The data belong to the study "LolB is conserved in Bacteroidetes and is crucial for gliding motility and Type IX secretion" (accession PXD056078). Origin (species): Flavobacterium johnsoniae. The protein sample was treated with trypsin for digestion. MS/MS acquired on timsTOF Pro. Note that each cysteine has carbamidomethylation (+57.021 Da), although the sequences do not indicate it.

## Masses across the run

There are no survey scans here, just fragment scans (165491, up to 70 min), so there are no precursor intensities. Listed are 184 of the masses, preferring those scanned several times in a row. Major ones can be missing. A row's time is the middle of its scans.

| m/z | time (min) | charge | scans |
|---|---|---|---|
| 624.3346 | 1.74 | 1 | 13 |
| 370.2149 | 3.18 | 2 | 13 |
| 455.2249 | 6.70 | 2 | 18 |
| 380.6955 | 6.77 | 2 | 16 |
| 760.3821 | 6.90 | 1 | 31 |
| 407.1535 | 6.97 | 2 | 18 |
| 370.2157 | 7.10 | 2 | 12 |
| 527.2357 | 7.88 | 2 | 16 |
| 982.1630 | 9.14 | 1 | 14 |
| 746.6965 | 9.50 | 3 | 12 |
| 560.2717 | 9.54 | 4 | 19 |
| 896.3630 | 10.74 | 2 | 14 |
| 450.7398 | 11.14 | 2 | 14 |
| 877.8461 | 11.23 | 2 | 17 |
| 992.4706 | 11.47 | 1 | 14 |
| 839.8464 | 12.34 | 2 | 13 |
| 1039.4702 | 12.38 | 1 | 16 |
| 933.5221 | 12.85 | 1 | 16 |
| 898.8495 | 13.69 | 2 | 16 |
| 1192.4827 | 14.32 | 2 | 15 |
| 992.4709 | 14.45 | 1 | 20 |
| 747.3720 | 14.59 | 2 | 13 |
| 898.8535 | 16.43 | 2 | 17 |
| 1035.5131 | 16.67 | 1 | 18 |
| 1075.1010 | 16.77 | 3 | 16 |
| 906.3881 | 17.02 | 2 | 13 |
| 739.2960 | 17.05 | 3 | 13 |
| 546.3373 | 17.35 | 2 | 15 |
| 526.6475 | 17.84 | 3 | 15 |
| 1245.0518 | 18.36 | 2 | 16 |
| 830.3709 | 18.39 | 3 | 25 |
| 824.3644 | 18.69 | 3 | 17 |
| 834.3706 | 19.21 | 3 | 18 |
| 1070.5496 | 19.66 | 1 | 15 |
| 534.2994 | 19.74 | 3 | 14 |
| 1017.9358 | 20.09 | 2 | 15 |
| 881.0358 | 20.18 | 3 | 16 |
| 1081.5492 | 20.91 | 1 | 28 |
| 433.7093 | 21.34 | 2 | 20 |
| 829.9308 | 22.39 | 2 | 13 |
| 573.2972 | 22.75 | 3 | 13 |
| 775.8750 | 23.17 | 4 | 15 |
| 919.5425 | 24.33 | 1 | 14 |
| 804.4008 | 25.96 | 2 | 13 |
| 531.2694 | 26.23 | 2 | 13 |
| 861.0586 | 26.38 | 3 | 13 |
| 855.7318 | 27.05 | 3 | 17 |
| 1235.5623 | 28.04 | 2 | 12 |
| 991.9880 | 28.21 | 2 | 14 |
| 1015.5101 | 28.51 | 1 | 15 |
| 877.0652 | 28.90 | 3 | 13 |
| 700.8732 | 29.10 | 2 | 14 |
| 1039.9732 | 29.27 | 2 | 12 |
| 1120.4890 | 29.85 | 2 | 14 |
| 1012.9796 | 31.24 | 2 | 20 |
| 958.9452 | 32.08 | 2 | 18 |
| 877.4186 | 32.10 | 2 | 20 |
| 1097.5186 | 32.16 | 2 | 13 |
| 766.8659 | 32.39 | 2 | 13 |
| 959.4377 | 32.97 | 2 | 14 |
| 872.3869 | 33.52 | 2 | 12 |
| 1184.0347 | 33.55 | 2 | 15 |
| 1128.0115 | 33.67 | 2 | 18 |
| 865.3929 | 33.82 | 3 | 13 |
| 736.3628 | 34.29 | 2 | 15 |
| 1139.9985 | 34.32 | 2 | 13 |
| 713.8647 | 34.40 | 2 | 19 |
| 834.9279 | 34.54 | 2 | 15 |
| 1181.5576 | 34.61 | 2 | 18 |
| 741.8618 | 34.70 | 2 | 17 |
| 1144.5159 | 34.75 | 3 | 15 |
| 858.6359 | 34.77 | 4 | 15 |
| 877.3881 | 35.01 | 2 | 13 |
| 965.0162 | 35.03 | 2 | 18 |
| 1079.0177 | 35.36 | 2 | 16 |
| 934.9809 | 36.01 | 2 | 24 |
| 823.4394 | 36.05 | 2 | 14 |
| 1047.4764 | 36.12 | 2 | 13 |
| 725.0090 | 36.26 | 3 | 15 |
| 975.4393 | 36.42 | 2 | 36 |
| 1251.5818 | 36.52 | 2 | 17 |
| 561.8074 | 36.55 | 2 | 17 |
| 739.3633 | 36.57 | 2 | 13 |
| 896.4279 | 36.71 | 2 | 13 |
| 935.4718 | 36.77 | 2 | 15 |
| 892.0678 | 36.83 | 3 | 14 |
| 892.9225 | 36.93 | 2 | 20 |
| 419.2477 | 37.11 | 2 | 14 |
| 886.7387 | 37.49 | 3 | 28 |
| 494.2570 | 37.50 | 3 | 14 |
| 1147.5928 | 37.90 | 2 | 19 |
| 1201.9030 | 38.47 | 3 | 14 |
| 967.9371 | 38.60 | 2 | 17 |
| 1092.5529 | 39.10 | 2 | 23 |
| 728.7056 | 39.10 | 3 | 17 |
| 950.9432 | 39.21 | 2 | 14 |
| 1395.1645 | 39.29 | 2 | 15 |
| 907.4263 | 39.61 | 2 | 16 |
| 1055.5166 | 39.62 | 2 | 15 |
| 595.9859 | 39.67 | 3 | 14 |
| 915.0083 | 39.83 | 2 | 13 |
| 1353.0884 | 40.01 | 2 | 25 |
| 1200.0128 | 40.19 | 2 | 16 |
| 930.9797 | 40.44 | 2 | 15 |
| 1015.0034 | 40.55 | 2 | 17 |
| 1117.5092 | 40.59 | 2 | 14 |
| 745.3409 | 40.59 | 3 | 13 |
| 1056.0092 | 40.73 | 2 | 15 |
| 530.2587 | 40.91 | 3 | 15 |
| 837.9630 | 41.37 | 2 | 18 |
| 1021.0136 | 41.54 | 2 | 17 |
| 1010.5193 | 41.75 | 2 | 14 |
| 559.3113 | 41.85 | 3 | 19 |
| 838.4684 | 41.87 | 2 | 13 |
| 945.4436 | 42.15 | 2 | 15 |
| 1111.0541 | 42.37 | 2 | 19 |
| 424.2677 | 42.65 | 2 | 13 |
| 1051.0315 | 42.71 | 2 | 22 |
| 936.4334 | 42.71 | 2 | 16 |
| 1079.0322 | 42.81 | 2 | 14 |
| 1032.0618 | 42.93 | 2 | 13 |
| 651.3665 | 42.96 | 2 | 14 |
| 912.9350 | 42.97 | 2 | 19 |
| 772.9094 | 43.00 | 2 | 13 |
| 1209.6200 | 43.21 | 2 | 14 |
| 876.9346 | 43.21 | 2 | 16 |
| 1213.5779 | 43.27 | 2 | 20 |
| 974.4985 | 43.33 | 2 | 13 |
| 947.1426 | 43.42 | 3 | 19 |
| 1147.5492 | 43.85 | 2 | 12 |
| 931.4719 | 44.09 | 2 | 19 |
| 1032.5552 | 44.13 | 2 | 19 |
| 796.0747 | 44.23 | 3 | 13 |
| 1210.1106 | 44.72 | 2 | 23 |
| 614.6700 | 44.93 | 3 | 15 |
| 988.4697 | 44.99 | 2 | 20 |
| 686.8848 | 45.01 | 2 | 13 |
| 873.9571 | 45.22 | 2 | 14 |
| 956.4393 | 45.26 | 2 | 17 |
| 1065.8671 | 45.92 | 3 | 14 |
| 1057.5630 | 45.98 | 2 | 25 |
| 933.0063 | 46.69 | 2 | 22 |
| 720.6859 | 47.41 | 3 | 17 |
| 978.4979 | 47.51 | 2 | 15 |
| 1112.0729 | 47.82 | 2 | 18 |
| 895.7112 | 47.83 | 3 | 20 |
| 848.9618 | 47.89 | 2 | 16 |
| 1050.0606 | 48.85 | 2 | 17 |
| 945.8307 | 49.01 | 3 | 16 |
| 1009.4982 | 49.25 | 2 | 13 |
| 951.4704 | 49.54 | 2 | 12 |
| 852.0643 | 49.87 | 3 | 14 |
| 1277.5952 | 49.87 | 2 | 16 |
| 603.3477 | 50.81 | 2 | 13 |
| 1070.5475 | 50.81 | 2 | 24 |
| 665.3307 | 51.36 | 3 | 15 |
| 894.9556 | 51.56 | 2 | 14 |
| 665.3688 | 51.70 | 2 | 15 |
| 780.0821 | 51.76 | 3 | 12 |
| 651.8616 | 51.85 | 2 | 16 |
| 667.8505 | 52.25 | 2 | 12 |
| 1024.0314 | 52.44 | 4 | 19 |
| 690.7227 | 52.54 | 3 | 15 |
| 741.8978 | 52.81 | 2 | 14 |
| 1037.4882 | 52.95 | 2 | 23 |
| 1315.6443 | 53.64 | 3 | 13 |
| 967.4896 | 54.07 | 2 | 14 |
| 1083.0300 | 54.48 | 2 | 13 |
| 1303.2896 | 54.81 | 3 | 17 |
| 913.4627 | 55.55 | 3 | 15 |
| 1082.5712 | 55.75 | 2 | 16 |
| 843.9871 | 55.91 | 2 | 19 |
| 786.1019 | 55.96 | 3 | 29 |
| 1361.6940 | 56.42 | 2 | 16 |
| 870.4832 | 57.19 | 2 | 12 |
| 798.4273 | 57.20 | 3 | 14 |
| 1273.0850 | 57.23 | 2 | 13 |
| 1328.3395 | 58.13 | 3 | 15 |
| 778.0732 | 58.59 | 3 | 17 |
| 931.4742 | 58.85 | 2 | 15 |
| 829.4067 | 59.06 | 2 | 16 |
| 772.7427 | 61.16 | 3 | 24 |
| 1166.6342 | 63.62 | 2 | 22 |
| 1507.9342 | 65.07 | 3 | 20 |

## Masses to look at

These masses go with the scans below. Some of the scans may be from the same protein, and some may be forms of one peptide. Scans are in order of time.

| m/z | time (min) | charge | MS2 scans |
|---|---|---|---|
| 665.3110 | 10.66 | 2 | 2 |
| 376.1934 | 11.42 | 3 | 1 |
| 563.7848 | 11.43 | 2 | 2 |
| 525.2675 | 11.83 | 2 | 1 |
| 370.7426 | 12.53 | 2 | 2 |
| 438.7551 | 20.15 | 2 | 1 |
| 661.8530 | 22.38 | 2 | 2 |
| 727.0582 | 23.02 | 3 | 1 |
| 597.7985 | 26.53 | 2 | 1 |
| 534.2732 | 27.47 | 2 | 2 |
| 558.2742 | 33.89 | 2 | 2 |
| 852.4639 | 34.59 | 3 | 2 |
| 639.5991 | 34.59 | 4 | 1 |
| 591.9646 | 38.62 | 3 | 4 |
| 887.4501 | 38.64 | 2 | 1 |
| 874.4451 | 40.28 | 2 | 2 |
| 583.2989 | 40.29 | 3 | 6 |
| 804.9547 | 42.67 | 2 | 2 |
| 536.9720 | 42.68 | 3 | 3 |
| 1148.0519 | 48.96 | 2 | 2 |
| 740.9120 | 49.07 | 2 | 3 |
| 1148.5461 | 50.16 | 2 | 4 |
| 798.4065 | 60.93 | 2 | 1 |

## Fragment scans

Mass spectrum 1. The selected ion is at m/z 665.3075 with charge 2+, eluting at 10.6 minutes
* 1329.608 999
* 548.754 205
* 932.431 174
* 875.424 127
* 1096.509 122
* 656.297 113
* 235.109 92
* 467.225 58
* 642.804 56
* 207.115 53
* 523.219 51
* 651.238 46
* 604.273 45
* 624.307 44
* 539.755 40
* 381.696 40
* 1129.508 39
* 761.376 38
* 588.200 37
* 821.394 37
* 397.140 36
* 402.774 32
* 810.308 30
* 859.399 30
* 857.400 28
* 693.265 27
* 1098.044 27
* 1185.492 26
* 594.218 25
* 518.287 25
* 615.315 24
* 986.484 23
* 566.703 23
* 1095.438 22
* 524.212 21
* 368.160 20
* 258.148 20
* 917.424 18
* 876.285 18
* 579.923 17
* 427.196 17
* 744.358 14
Ranked matches:
- SFYGNENNKEK 0.99
Protein: Metallophosphoesterase (Fjoh_4929, A5FA43)
Matched peaks:
1329.608,precursor+
932.431,y8+
875.424,y7+
656.297,precursor-H2O++
235.109,b2+
207.115,a2+
761.376,y6+
857.400,y7-H2O+
518.287,y4+
615.315,y5-NH3+
368.160,int. FYG
258.148,y2-H2O+
744.358,y6-NH3+

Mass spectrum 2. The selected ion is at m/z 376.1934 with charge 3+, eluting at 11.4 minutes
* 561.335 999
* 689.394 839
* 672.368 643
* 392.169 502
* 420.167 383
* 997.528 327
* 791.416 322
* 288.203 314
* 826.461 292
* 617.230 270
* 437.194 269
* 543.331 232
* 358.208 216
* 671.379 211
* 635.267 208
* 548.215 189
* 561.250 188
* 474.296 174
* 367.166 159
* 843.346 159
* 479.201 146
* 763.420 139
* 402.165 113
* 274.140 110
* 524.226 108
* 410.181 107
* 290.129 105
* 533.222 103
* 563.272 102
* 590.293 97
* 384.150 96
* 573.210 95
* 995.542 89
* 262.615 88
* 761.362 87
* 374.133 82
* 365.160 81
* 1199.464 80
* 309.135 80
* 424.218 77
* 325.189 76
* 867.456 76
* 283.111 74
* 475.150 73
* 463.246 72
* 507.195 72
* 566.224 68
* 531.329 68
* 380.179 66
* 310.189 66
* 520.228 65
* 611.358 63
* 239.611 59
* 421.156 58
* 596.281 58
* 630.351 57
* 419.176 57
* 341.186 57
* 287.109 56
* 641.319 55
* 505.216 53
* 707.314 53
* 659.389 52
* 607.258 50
Ranked matches:
- EGGGHQSVSLR 0.99
Protein: Metallophosphoesterase (Fjoh_4929, A5FA43)
Matched peaks:
561.335,y5+
689.394,y6+
672.368,y6-NH3+
420.167,b5-H2O+
997.528,y10+
288.203,y2+
826.461,y7+
543.331,y5-H2O+
358.208,y3-NH3+
671.379,y6-H2O+
548.215,b6-H2O+
474.296,y4+
274.140,int. SVS
410.181,int. GHQS
566.224,b6+

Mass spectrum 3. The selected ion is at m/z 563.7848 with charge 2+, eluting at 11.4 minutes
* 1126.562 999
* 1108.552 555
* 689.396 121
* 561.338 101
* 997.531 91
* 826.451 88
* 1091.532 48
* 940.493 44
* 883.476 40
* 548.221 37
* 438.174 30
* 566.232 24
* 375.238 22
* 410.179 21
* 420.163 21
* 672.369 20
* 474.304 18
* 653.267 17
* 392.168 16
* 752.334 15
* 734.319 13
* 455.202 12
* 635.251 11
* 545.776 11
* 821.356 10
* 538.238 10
Same neutral mass as scan 2, in a different charge state and at about the same time. The peaks in common include scan 2's b6+, y4+, y5+, y6+, y7+ and y10+.
Ranked matches:
- EGGGHQSVSLR 0.99
Protein: Metallophosphoesterase (Fjoh_4929, A5FA43)
Matched peaks:
1126.562,precursor+
689.396,y6+
561.338,y5+
997.531,y10+
826.451,y7+
940.493,y9+
883.476,y8+
548.221,b6-H2O+
438.174,b5+
566.232,b6+
375.238,y3+
410.179,a5+
420.163,b5-H2O+
672.369,y6-NH3+
474.304,y4+
653.267,b7+
752.334,b8+
734.319,b8-H2O+
635.251,b7-H2O+
821.356,b9-H2O+
538.238,a6+

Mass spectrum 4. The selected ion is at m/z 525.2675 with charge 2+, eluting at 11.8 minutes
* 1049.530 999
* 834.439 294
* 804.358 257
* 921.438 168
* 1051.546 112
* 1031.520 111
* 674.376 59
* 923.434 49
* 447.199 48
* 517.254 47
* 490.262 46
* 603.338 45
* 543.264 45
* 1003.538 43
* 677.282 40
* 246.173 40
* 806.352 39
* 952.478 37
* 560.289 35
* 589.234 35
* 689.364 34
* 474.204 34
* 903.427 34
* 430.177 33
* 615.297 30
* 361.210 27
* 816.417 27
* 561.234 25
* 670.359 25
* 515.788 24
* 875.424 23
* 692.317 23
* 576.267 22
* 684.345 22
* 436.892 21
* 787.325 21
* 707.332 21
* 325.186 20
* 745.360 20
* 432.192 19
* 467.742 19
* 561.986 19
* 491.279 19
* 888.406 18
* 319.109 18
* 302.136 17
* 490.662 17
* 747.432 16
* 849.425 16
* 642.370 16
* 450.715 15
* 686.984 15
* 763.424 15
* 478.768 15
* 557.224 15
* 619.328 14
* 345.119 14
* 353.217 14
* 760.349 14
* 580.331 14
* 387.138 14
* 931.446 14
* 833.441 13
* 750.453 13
Ranked matches:
- KSCAIEDVK 0.99
Protein: Metallophosphoesterase (Fjoh_4929, A5FA43)
Matched peaks:
1049.530,precursor+
804.358,b7+
921.438,y8+
674.376,y6+
447.199,b4+
603.338,y5+
543.264,b5-NH3+
560.289,b5+
474.204,int. CAIE
903.427,b8+
430.177,b4-NH3+
361.210,y3+
787.325,b7-NH3+
432.192,int. SCAI
319.109,int. SCA

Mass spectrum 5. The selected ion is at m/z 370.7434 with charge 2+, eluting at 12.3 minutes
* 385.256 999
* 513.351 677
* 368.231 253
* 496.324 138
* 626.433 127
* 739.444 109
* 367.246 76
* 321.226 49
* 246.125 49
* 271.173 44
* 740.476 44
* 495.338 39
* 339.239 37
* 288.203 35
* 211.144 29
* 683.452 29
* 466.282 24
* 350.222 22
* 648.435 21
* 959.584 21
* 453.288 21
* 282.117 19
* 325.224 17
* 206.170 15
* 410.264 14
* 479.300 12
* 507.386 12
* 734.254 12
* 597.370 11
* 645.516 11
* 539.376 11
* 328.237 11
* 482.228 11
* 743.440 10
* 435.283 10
Ranked matches:
- GGLKPIR 0.99
Protein: Metallophosphoesterase (Fjoh_4929, A5FA43)
Matched peaks:
385.256,y3+
513.351,y4+
368.231,y3-NH3+
496.324,y4-NH3+
626.433,y5+
367.246,y3-H2O+
271.173,y2-NH3+
740.476,precursor+
495.338,y4-H2O+
339.239,int. LKP
288.203,y2+
211.144,int. PI
683.452,y6+
453.288,b5+

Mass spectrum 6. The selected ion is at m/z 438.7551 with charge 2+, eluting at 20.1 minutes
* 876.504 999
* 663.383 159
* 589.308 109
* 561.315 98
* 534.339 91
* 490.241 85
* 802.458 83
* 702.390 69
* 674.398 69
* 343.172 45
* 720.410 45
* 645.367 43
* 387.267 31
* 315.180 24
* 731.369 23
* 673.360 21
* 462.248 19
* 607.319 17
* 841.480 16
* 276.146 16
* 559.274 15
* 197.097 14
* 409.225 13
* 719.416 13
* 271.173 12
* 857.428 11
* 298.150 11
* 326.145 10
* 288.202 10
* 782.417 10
Ranked matches:
- GREFVLR 0.99
Protein: Metallophosphoesterase (Fjoh_4929, A5FA43)
Matched peaks:
876.504,precursor+
663.383,y5+
589.308,b5+
561.315,a5+
534.339,y4+
490.241,b4+
802.458,y6-NH3+
702.390,b6+
674.398,a6+
343.172,b3+
645.367,y5-H2O+
387.267,y3+
315.180,a3+
462.248,a4+
271.173,y2-NH3+
326.145,b3-NH3+
288.202,y2+

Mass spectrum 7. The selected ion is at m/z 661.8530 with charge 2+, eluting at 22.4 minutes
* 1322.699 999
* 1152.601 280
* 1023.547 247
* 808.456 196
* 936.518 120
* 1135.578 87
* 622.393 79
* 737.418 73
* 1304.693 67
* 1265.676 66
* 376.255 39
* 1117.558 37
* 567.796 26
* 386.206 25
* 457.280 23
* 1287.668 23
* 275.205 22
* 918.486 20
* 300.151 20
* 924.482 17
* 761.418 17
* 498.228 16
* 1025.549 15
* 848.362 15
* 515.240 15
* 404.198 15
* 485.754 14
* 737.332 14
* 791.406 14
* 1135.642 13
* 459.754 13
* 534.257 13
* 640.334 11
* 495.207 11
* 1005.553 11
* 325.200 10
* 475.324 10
Ranked matches:
- GLESQADFVTKK 0.99
Protein: Metallophosphoesterase (Fjoh_4929, A5FA43)
Matched peaks:
1322.699,precursor+
1152.601,y10+
1023.547,y9+
808.456,y7+
936.518,y8+
1135.578,y10-NH3+
622.393,y5+
737.418,y6+
1265.676,y11+
376.255,y3+
567.796,y10-H2O++
275.205,y2+
300.151,b3+
515.240,b5+
459.754,y8-H2O++
475.324,y4+

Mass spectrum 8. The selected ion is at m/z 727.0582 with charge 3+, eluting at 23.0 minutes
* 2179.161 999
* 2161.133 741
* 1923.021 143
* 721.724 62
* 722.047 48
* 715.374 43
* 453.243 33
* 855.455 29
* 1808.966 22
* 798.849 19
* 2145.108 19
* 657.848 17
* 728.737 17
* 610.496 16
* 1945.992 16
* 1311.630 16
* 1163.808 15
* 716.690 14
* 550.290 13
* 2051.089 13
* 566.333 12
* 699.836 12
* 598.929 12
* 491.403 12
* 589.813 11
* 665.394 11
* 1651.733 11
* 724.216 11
Ranked matches:
- QKNVIVVSGHDHNLQYISK 0.90
Protein: Metallophosphoesterase (Fjoh_4929, A5FA43)
Matched peaks:
2179.161,precursor+
1923.021,y17+
453.243,b4-NH3+
855.455,y15++
1808.966,y16+
657.848,b12++
1945.992,b17+
1311.630,y11+
550.290,y9-H2O++
2051.089,y18+
566.333,b5-NH3+
699.836,y12++
665.394,b6-NH3+

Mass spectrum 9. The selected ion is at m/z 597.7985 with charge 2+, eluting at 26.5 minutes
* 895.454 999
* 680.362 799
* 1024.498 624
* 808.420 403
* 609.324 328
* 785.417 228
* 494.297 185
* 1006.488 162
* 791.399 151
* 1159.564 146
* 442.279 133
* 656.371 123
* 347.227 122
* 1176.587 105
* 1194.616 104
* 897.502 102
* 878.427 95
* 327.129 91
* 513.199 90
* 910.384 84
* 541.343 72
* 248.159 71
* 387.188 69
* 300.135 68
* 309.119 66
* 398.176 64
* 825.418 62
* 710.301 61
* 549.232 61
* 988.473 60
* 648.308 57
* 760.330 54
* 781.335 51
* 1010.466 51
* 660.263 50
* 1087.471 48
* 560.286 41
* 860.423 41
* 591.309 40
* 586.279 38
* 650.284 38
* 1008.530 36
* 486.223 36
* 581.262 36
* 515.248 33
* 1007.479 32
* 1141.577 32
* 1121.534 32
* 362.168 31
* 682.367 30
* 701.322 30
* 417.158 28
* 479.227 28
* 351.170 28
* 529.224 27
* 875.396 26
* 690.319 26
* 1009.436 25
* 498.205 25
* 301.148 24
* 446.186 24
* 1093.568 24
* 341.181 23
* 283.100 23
Compared with scan 7, this peptide measures about 128.11 Da lighter. The peaks in common include scan 7's b5+. Moved by the same mass: scan 7's y6+ to 609.324 (y5+ here), y7+ to 680.362 (y6+ here), y8+ to 808.420 (y7+ here), y9+ to 895.454 (y8+ here), y10+ to 1024.498 (y9+ here).
Ranked matches:
- GLESQADFVTK 0.90
Protein: Metallophosphoesterase (Fjoh_4929, A5FA43)
Matched peaks:
895.454,y8+
680.362,y6+
1024.498,y9+
808.420,y7+
609.324,y5+
494.297,y4+
1006.488,y9-H2O+
791.399,y7-NH3+
347.227,y3+
878.427,y8-NH3+
248.159,y2+
387.188,b4+
560.286,y10-H2O++
591.309,y5-H2O+
586.279,b6+
515.248,b5+
1007.479,y9-NH3+

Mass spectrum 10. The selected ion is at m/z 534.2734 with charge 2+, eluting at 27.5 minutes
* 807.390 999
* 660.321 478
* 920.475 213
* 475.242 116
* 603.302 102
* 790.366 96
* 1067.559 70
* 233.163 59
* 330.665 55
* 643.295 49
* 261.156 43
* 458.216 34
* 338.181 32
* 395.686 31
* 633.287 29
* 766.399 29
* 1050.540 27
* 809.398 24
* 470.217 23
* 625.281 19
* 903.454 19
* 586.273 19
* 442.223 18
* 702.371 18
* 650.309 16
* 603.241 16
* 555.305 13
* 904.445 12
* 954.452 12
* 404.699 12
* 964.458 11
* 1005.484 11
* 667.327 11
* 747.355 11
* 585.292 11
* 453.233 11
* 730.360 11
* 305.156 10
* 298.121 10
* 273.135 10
Ranked matches:
- FLFGQHYR 0.99
Protein: Metallophosphoesterase (Fjoh_4929, A5FA43)
Matched peaks:
807.390,y6+
660.321,y5+
920.475,y7+
475.242,y3+
603.302,y4+
790.366,y6-NH3+
233.163,a2+
330.665,y5++
643.295,y5-NH3+
261.156,b2+
458.216,y3-NH3+
338.181,y2+
395.686,y6-NH3++
470.217,int. FGQH
903.454,y7-NH3+
586.273,y4-NH3+
702.371,a6+
585.292,y4-H2O+
730.360,b6+

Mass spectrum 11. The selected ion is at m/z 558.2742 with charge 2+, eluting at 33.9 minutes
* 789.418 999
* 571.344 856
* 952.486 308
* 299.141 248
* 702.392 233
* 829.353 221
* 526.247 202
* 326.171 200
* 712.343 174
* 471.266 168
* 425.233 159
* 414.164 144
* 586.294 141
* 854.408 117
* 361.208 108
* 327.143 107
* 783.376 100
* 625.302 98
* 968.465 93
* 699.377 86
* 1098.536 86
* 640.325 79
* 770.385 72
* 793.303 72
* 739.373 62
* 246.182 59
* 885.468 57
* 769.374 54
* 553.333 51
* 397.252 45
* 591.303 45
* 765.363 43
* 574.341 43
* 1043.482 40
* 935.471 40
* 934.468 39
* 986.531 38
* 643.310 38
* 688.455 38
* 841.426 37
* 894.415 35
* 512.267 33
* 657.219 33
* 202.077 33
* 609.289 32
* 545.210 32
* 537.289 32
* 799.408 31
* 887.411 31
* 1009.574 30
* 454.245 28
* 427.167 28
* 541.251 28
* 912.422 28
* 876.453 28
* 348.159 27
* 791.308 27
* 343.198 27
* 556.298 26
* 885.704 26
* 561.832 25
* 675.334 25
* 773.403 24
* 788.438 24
Ranked matches:
- YYSMPIDVK 0.99
Protein: Metallophosphoesterase (Fjoh_4929, A5FA43)
Matched peaks:
789.418,y7+
571.344,y5+
952.486,y8+
299.141,a2+
702.392,y6+
326.171,int. PID
414.164,b3+
361.208,y3+
246.182,y2+
553.333,y5-H2O+
935.471,y8-NH3+
934.468,y8-H2O+
545.210,b4+
343.198,y3-H2O+

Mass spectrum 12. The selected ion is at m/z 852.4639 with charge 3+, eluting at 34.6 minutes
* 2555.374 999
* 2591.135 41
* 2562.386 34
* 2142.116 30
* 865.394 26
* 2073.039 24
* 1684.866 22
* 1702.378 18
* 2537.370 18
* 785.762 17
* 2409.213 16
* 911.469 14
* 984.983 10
Ranked matches:
- TVVLAIHHPLLSNGTHGGQFSLEK 0.60
- none of these 0.40
Protein: Metallophosphoesterase (Fjoh_4929, A5FA43), if the peptide is right
Matched peaks:
2555.374,precursor+
1684.866,y16+
785.762,y22+++
911.469,y17++

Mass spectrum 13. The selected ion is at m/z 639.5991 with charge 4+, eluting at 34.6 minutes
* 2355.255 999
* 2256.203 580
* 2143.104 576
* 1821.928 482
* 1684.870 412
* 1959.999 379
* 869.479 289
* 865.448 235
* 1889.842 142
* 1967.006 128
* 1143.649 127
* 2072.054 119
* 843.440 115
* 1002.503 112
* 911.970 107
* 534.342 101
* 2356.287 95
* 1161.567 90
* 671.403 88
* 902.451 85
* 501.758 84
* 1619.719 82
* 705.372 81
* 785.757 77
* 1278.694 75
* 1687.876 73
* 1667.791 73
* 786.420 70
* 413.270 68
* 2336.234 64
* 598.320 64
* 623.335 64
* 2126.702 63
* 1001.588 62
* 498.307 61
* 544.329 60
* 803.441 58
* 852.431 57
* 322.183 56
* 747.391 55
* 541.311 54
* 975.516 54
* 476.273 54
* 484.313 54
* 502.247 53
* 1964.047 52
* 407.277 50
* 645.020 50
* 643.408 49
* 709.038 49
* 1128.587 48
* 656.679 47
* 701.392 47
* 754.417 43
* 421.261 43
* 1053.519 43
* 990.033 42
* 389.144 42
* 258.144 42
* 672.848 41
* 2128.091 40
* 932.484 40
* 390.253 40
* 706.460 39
Ranked matches:
- TVVLAIHHPLLSNGTHGGQFSLEK 0.90
Protein: Metallophosphoesterase (Fjoh_4929, A5FA43)
Matched peaks:
2355.255,y22+
2256.203,y21+
2143.104,y20+
1821.928,y17+
1684.870,y16+
865.448,y8+
2072.054,y19+
1002.503,y9+
902.451,y17-H2O++
501.758,y9++
785.757,y22+++
413.270,b4+
623.335,y5+
476.273,y4+
484.313,b5+
645.020,b19+++
1128.587,y21++
258.144,y2-H2O+

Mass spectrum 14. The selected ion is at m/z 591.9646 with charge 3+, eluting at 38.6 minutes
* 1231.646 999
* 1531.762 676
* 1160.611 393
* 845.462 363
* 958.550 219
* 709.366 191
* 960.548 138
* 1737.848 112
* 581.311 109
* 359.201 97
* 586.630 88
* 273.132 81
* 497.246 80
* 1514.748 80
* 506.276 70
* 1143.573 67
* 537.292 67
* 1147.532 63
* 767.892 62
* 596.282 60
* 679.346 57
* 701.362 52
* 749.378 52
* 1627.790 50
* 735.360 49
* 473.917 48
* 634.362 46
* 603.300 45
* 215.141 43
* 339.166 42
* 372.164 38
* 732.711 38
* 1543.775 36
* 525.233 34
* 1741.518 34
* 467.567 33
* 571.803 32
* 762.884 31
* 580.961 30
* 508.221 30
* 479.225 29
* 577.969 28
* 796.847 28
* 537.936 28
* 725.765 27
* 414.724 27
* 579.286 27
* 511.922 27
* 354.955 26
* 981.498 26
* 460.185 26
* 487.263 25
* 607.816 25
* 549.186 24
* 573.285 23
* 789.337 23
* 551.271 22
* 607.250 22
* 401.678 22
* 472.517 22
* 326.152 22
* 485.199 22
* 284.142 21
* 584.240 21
Ranked matches:
- EINWASDIPNKFPSR 0.99
Protein: Metallophosphoesterase (Fjoh_4929, A5FA43)
Matched peaks:
1231.646,y11+
1531.762,y13+
1160.611,y10+
845.462,y7+
958.550,y8+
709.366,y12++
359.201,y3+
1514.748,y13-NH3+
506.276,y4+
1143.573,y10-NH3+
537.292,y9++
596.282,b5-H2O+
634.362,y5+
215.141,a2+
339.166,b3-H2O+
571.803,y10-H2O++
414.724,y7-NH3++
460.185,int. WASD
607.816,y11-NH3++

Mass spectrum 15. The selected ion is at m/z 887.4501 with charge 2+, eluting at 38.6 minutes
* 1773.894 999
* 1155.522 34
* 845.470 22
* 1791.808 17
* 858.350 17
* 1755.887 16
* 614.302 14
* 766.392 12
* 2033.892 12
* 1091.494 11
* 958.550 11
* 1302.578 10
Ranked matches:
- EINWASDIPNKFPSR 0.90
Protein: Metallophosphoesterase (Fjoh_4929, A5FA43)
Matched peaks:
1773.894,precursor+
845.470,y7+
614.302,b5+
766.392,y13++
958.550,y8+
Another precursor seems to contribute: LGGSYFNQTASTEFPTVGGHDAMDR (3+, m/z 886.73): y8+ 858.350, y11+ 1155.522, y17+ 1791.808, y19+ 2033.892

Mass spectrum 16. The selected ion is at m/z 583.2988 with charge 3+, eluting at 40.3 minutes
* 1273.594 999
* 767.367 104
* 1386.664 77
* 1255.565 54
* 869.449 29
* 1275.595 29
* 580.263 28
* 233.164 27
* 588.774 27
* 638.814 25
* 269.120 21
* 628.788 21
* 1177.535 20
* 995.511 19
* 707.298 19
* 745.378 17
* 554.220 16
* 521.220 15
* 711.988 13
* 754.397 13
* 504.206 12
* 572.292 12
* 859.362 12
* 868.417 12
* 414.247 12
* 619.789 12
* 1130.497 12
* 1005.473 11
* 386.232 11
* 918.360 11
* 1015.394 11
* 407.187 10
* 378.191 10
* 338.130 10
Ranked matches:
- TIFIPGNHDWYSGIK 0.99
Protein: Metallophosphoesterase (Fjoh_4929, A5FA43)
Matched peaks:
1273.594,y11+
767.367,y13++
1386.664,y12+
1255.565,y11-H2O+
580.263,y10-NH3++
588.774,y10++
628.788,y11-NH3++
868.417,y7+
1005.473,y8+

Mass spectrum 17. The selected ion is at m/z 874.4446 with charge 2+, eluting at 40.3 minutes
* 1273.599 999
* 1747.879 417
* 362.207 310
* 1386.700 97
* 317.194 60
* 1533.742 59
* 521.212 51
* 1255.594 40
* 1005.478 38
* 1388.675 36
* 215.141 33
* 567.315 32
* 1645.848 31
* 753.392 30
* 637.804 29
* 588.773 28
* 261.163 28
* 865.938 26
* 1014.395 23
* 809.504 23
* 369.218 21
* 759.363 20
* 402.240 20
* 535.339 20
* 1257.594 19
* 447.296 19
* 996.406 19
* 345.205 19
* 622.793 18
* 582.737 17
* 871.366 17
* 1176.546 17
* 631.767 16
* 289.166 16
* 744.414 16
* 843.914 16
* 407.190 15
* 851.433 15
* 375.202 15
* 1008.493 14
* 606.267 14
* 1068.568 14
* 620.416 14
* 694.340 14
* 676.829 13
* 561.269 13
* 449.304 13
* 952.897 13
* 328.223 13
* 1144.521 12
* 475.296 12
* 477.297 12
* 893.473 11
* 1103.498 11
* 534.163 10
Same neutral mass as scan 16, in a different charge state and at about the same time. The peaks in common include that scan's y8+, y10++ and y11+.
Ranked matches:
- TIFIPGNHDWYSGIK 0.99
Protein: Metallophosphoesterase (Fjoh_4929, A5FA43)
Matched peaks:
1273.599,y11+
1747.879,precursor+
362.207,b3+
1386.700,y12+
1533.742,y13+
521.212,int. PGNHD
1255.594,y11-H2O+
1005.478,y8+
215.141,b2+
567.315,y5+
753.392,y6+
588.773,y10++
865.938,precursor-NH3++
447.296,a4+
1176.546,y10+
475.296,b4+

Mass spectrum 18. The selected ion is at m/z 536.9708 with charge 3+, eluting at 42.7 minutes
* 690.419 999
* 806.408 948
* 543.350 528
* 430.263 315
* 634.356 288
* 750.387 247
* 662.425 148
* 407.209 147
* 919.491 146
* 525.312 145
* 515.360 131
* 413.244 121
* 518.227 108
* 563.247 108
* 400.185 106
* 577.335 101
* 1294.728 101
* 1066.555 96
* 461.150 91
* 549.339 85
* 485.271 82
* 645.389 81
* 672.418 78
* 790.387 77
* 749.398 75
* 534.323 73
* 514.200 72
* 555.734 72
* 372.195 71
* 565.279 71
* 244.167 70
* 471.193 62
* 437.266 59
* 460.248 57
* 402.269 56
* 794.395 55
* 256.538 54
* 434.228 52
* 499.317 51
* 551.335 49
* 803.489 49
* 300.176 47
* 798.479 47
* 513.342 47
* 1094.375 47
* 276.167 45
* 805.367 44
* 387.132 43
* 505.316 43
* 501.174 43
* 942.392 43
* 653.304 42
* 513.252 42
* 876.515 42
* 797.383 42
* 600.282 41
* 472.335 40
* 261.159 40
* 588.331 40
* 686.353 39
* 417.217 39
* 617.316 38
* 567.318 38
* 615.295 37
Ranked matches:
- KSTLIFLGDNIYPK 0.45
- KSTLLFLGDNIYPK 0.45
I/L variants: identical fragment masses.
Protein: Metallophosphoesterase (Fjoh_4929, A5FA43)
Matched peaks for the first candidate:
690.419,b6+
806.408,y7+
543.350,b5+
430.263,b4+
634.356,y5+
662.425,a6+
919.491,y8+
413.244,b4-NH3+
400.185,int. LGDN
1066.555,y9+
672.418,b6-H2O+
244.167,y2+
460.248,y8++
402.269,a4+
261.159,int. IF

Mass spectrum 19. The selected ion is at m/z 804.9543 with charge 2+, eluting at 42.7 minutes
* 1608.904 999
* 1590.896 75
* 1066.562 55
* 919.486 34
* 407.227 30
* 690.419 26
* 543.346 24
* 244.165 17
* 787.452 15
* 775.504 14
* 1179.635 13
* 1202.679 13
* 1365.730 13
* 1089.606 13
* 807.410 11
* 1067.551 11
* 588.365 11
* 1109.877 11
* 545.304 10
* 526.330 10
Ranked matches:
- KSTLIFLGDNIYPK 0.45
- KSTLLFLGDNIYPK 0.45
I/L variants: identical fragment masses.
Protein: Metallophosphoesterase (Fjoh_4929, A5FA43)
Matched peaks for the first candidate:
1608.904,precursor+
1066.562,y9+
919.486,y8+
407.227,y3+
690.419,b6+
543.346,b5+
244.165,y2+
1179.635,y10+
1202.679,b11+
1365.730,b12+
1089.606,b10+
545.304,b10++
526.330,b5-NH3+

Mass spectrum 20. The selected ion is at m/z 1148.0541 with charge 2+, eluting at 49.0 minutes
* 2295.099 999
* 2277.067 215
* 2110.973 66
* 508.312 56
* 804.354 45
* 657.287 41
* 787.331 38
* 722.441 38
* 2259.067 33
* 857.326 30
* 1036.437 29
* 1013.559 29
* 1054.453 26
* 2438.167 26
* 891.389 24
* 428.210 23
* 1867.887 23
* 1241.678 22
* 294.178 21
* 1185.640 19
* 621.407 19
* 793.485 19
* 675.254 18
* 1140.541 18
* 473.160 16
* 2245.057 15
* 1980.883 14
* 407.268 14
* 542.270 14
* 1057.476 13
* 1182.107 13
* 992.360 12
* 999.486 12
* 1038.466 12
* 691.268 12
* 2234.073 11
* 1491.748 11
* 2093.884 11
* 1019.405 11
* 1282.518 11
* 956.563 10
Ranked matches:
- AINENDFSYGGNGYATLTLFK 0.99
Protein: Metallophosphoesterase (Fjoh_4929, A5FA43)
Matched peaks:
2295.099,precursor+
2110.973,y19+
508.312,y4+
804.354,b7+
657.287,b6+
787.331,b7-NH3+
722.441,y6+
1036.437,b9-H2O+
1013.559,y9+
1054.453,b9+
891.389,b8+
428.210,b4+
1867.887,y17+
294.178,y2+
621.407,y5+
793.485,y7+
473.160,int. NEND
407.268,y3+
1491.748,y14+
1282.518,b12+
956.563,y8+

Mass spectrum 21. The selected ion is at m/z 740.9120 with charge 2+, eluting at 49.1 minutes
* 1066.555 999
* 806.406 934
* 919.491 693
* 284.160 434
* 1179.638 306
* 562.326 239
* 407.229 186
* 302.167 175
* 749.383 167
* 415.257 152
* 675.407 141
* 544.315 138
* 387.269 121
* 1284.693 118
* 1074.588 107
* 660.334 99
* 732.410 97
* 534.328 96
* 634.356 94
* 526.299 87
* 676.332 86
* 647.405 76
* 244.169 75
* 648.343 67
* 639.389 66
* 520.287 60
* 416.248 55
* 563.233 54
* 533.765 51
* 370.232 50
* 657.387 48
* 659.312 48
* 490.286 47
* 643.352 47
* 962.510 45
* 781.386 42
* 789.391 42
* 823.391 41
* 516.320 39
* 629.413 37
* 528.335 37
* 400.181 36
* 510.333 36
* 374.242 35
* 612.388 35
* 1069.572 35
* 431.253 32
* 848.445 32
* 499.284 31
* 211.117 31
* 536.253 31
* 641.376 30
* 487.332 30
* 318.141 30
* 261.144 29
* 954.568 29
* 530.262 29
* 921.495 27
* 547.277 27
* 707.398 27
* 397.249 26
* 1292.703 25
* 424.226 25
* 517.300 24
Ranked matches:
- STLIFLGDNIYPK 0.50
- STLLFLGDNIYPK 0.50
I/L variants: identical fragment masses.
Protein: Metallophosphoesterase (Fjoh_4929, A5FA43)
Matched peaks for the first candidate:
1066.555,y9+
806.406,y7+
919.491,y8+
284.160,b3-H2O+
1179.638,y10+
562.326,b5+
407.229,y3+
302.167,b3+
749.383,y6+
415.257,b4+
675.407,b6+
544.315,b5-H2O+
1074.588,b10+
534.328,a5+
634.356,y5+
244.169,y2+
657.387,b6-H2O+
789.391,y7-NH3+
400.181,int. LGDN
374.242,int. LIF
397.249,b4-H2O+
1292.703,y11+

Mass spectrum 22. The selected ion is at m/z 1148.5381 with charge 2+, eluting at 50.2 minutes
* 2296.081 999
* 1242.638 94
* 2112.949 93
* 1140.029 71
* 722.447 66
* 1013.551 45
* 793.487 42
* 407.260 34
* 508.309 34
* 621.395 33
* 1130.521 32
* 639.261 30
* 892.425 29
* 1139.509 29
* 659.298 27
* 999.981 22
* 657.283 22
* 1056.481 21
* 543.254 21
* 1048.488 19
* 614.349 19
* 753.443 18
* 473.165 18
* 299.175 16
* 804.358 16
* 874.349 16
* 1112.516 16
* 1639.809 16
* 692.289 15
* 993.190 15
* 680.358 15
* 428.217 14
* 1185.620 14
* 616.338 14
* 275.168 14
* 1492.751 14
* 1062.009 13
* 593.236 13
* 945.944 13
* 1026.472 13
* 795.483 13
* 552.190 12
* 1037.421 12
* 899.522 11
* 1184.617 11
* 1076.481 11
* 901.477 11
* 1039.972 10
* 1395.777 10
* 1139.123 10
Against scan 20, this peptide measures about 0.97 Da heavier. Recurring here: scan 20's b6+, b7+, y3+, y4+, y5+, y6+, y7+ and y9+.
Ranked matches:
- AINENDFSYGGN[+0.9840]GYATLTLFK 0.90
Protein: Metallophosphoesterase (Fjoh_4929, A5FA43)
Matched peaks:
2296.081,precursor+
1242.638,y12+
1140.029,precursor-NH3++
722.447,y6+
1013.551,y9+
793.487,y7+
407.260,y3+
508.309,y4+
621.395,y5+
639.261,b6-H2O+
657.283,b6+
1056.481,y19++
473.165,int. NEND
299.175,b3+
804.358,b7+
874.349,b8-NH3+
1639.809,y15+
428.217,b4+
1185.620,y11+
1492.751,y14+
1037.421,b9-NH3+

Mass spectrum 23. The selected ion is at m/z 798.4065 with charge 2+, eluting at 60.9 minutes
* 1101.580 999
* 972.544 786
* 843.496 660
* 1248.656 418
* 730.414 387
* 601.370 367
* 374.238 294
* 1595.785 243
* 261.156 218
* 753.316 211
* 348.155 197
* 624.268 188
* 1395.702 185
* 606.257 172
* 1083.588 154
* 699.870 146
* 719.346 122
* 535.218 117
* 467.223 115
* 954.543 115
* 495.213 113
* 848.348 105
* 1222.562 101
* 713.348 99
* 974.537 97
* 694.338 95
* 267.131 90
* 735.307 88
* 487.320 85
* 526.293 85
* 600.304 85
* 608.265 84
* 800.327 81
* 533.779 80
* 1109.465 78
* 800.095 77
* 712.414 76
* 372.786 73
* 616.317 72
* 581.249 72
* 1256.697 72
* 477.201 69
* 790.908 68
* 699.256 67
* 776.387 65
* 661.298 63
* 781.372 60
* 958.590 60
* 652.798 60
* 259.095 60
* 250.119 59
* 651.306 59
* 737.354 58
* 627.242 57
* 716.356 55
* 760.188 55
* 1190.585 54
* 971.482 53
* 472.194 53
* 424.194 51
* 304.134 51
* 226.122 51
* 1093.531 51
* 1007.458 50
Ranked matches:
- EAFFEELENILNK 0.99
Protein: Metallophosphoesterase (Fjoh_4929, A5FA43)
Matched peaks:
1101.580,y9+
972.544,y8+
843.496,y7+
1248.656,y10+
730.414,y6+
601.370,y5+
374.238,y3+
261.156,y2+
753.316,b6+
348.155,b3+
624.268,b5+
1395.702,y11+
606.257,b5-H2O+
1083.588,y9-H2O+
954.543,y8-H2O+
1222.562,b10+
735.307,b6-H2O+
487.320,y4+
1109.465,b9+
616.317,y10-NH3++
259.095,int. EE

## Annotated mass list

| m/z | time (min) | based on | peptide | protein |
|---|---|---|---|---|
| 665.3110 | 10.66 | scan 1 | SFYGNENNKEK | Metallophosphoesterase (A5FA43) |
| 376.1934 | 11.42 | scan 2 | EGGGHQSVSLR | Metallophosphoesterase (A5FA43) |
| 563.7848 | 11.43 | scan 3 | EGGGHQSVSLR | Metallophosphoesterase (A5FA43) |
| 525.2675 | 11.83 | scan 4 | KSCAIEDVK | Metallophosphoesterase (A5FA43) |
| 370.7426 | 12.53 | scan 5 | GGLKPIR | Metallophosphoesterase (A5FA43) |
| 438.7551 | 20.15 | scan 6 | GREFVLR | Metallophosphoesterase (A5FA43) |
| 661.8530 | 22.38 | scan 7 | GLESQADFVTKK | Metallophosphoesterase (A5FA43) |
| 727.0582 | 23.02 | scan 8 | QKNVIVVSGHDHNLQYISK | Metallophosphoesterase (A5FA43) |
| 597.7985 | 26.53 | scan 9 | GLESQADFVTK | Metallophosphoesterase (A5FA43) |
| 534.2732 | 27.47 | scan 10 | FLFGQHYR | Metallophosphoesterase (A5FA43) |
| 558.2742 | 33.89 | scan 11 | YYSMPIDVK | Metallophosphoesterase (A5FA43) |
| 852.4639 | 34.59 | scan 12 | TVVLAIHHPLLSNGTHGGQFSLEK (uncertain) | Metallophosphoesterase (A5FA43), if the peptide is right |
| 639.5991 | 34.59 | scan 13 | TVVLAIHHPLLSNGTHGGQFSLEK | Metallophosphoesterase (A5FA43) |
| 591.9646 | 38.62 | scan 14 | EINWASDIPNKFPSR | Metallophosphoesterase (A5FA43) |
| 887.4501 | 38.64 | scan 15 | EINWASDIPNKFPSR | Metallophosphoesterase (A5FA43) |
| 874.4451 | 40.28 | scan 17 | TIFIPGNHDWYSGIK | Metallophosphoesterase (A5FA43) |
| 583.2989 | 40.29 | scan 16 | TIFIPGNHDWYSGIK | Metallophosphoesterase (A5FA43) |
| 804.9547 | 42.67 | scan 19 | KSTLIFLGDNIYPK (I or L uncertain) | Metallophosphoesterase (A5FA43) |
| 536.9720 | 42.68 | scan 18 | KSTLIFLGDNIYPK (I or L uncertain) | Metallophosphoesterase (A5FA43) |
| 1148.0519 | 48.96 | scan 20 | AINENDFSYGGNGYATLTLFK | Metallophosphoesterase (A5FA43) |
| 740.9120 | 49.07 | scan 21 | STLIFLGDNIYPK (I or L uncertain) | Metallophosphoesterase (A5FA43) |
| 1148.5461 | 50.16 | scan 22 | AINENDFSYGGN[+0.9840]GYATLTLFK | Metallophosphoesterase (A5FA43) |
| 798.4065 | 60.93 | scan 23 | EAFFEELENILNK | Metallophosphoesterase (A5FA43) |

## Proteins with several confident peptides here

- Scans 1, 2, 3, 4, 5, 6, 7, 8, 9, 10, 11, 13, 14, 15, 16, 17, 18, 19, 20, 21, 22 and 23: 17 peptides of Metallophosphoesterase (Fjoh_4929, A5FA43). These scans cover residues 89-102, 134-160, 171-179, 214-226, 231-254, 305-323, 342-362, 369-379, 391-405, 424-431, 433-441, 450-467 and 473-479 of its 1243 residues. Scan 12 may belong here too.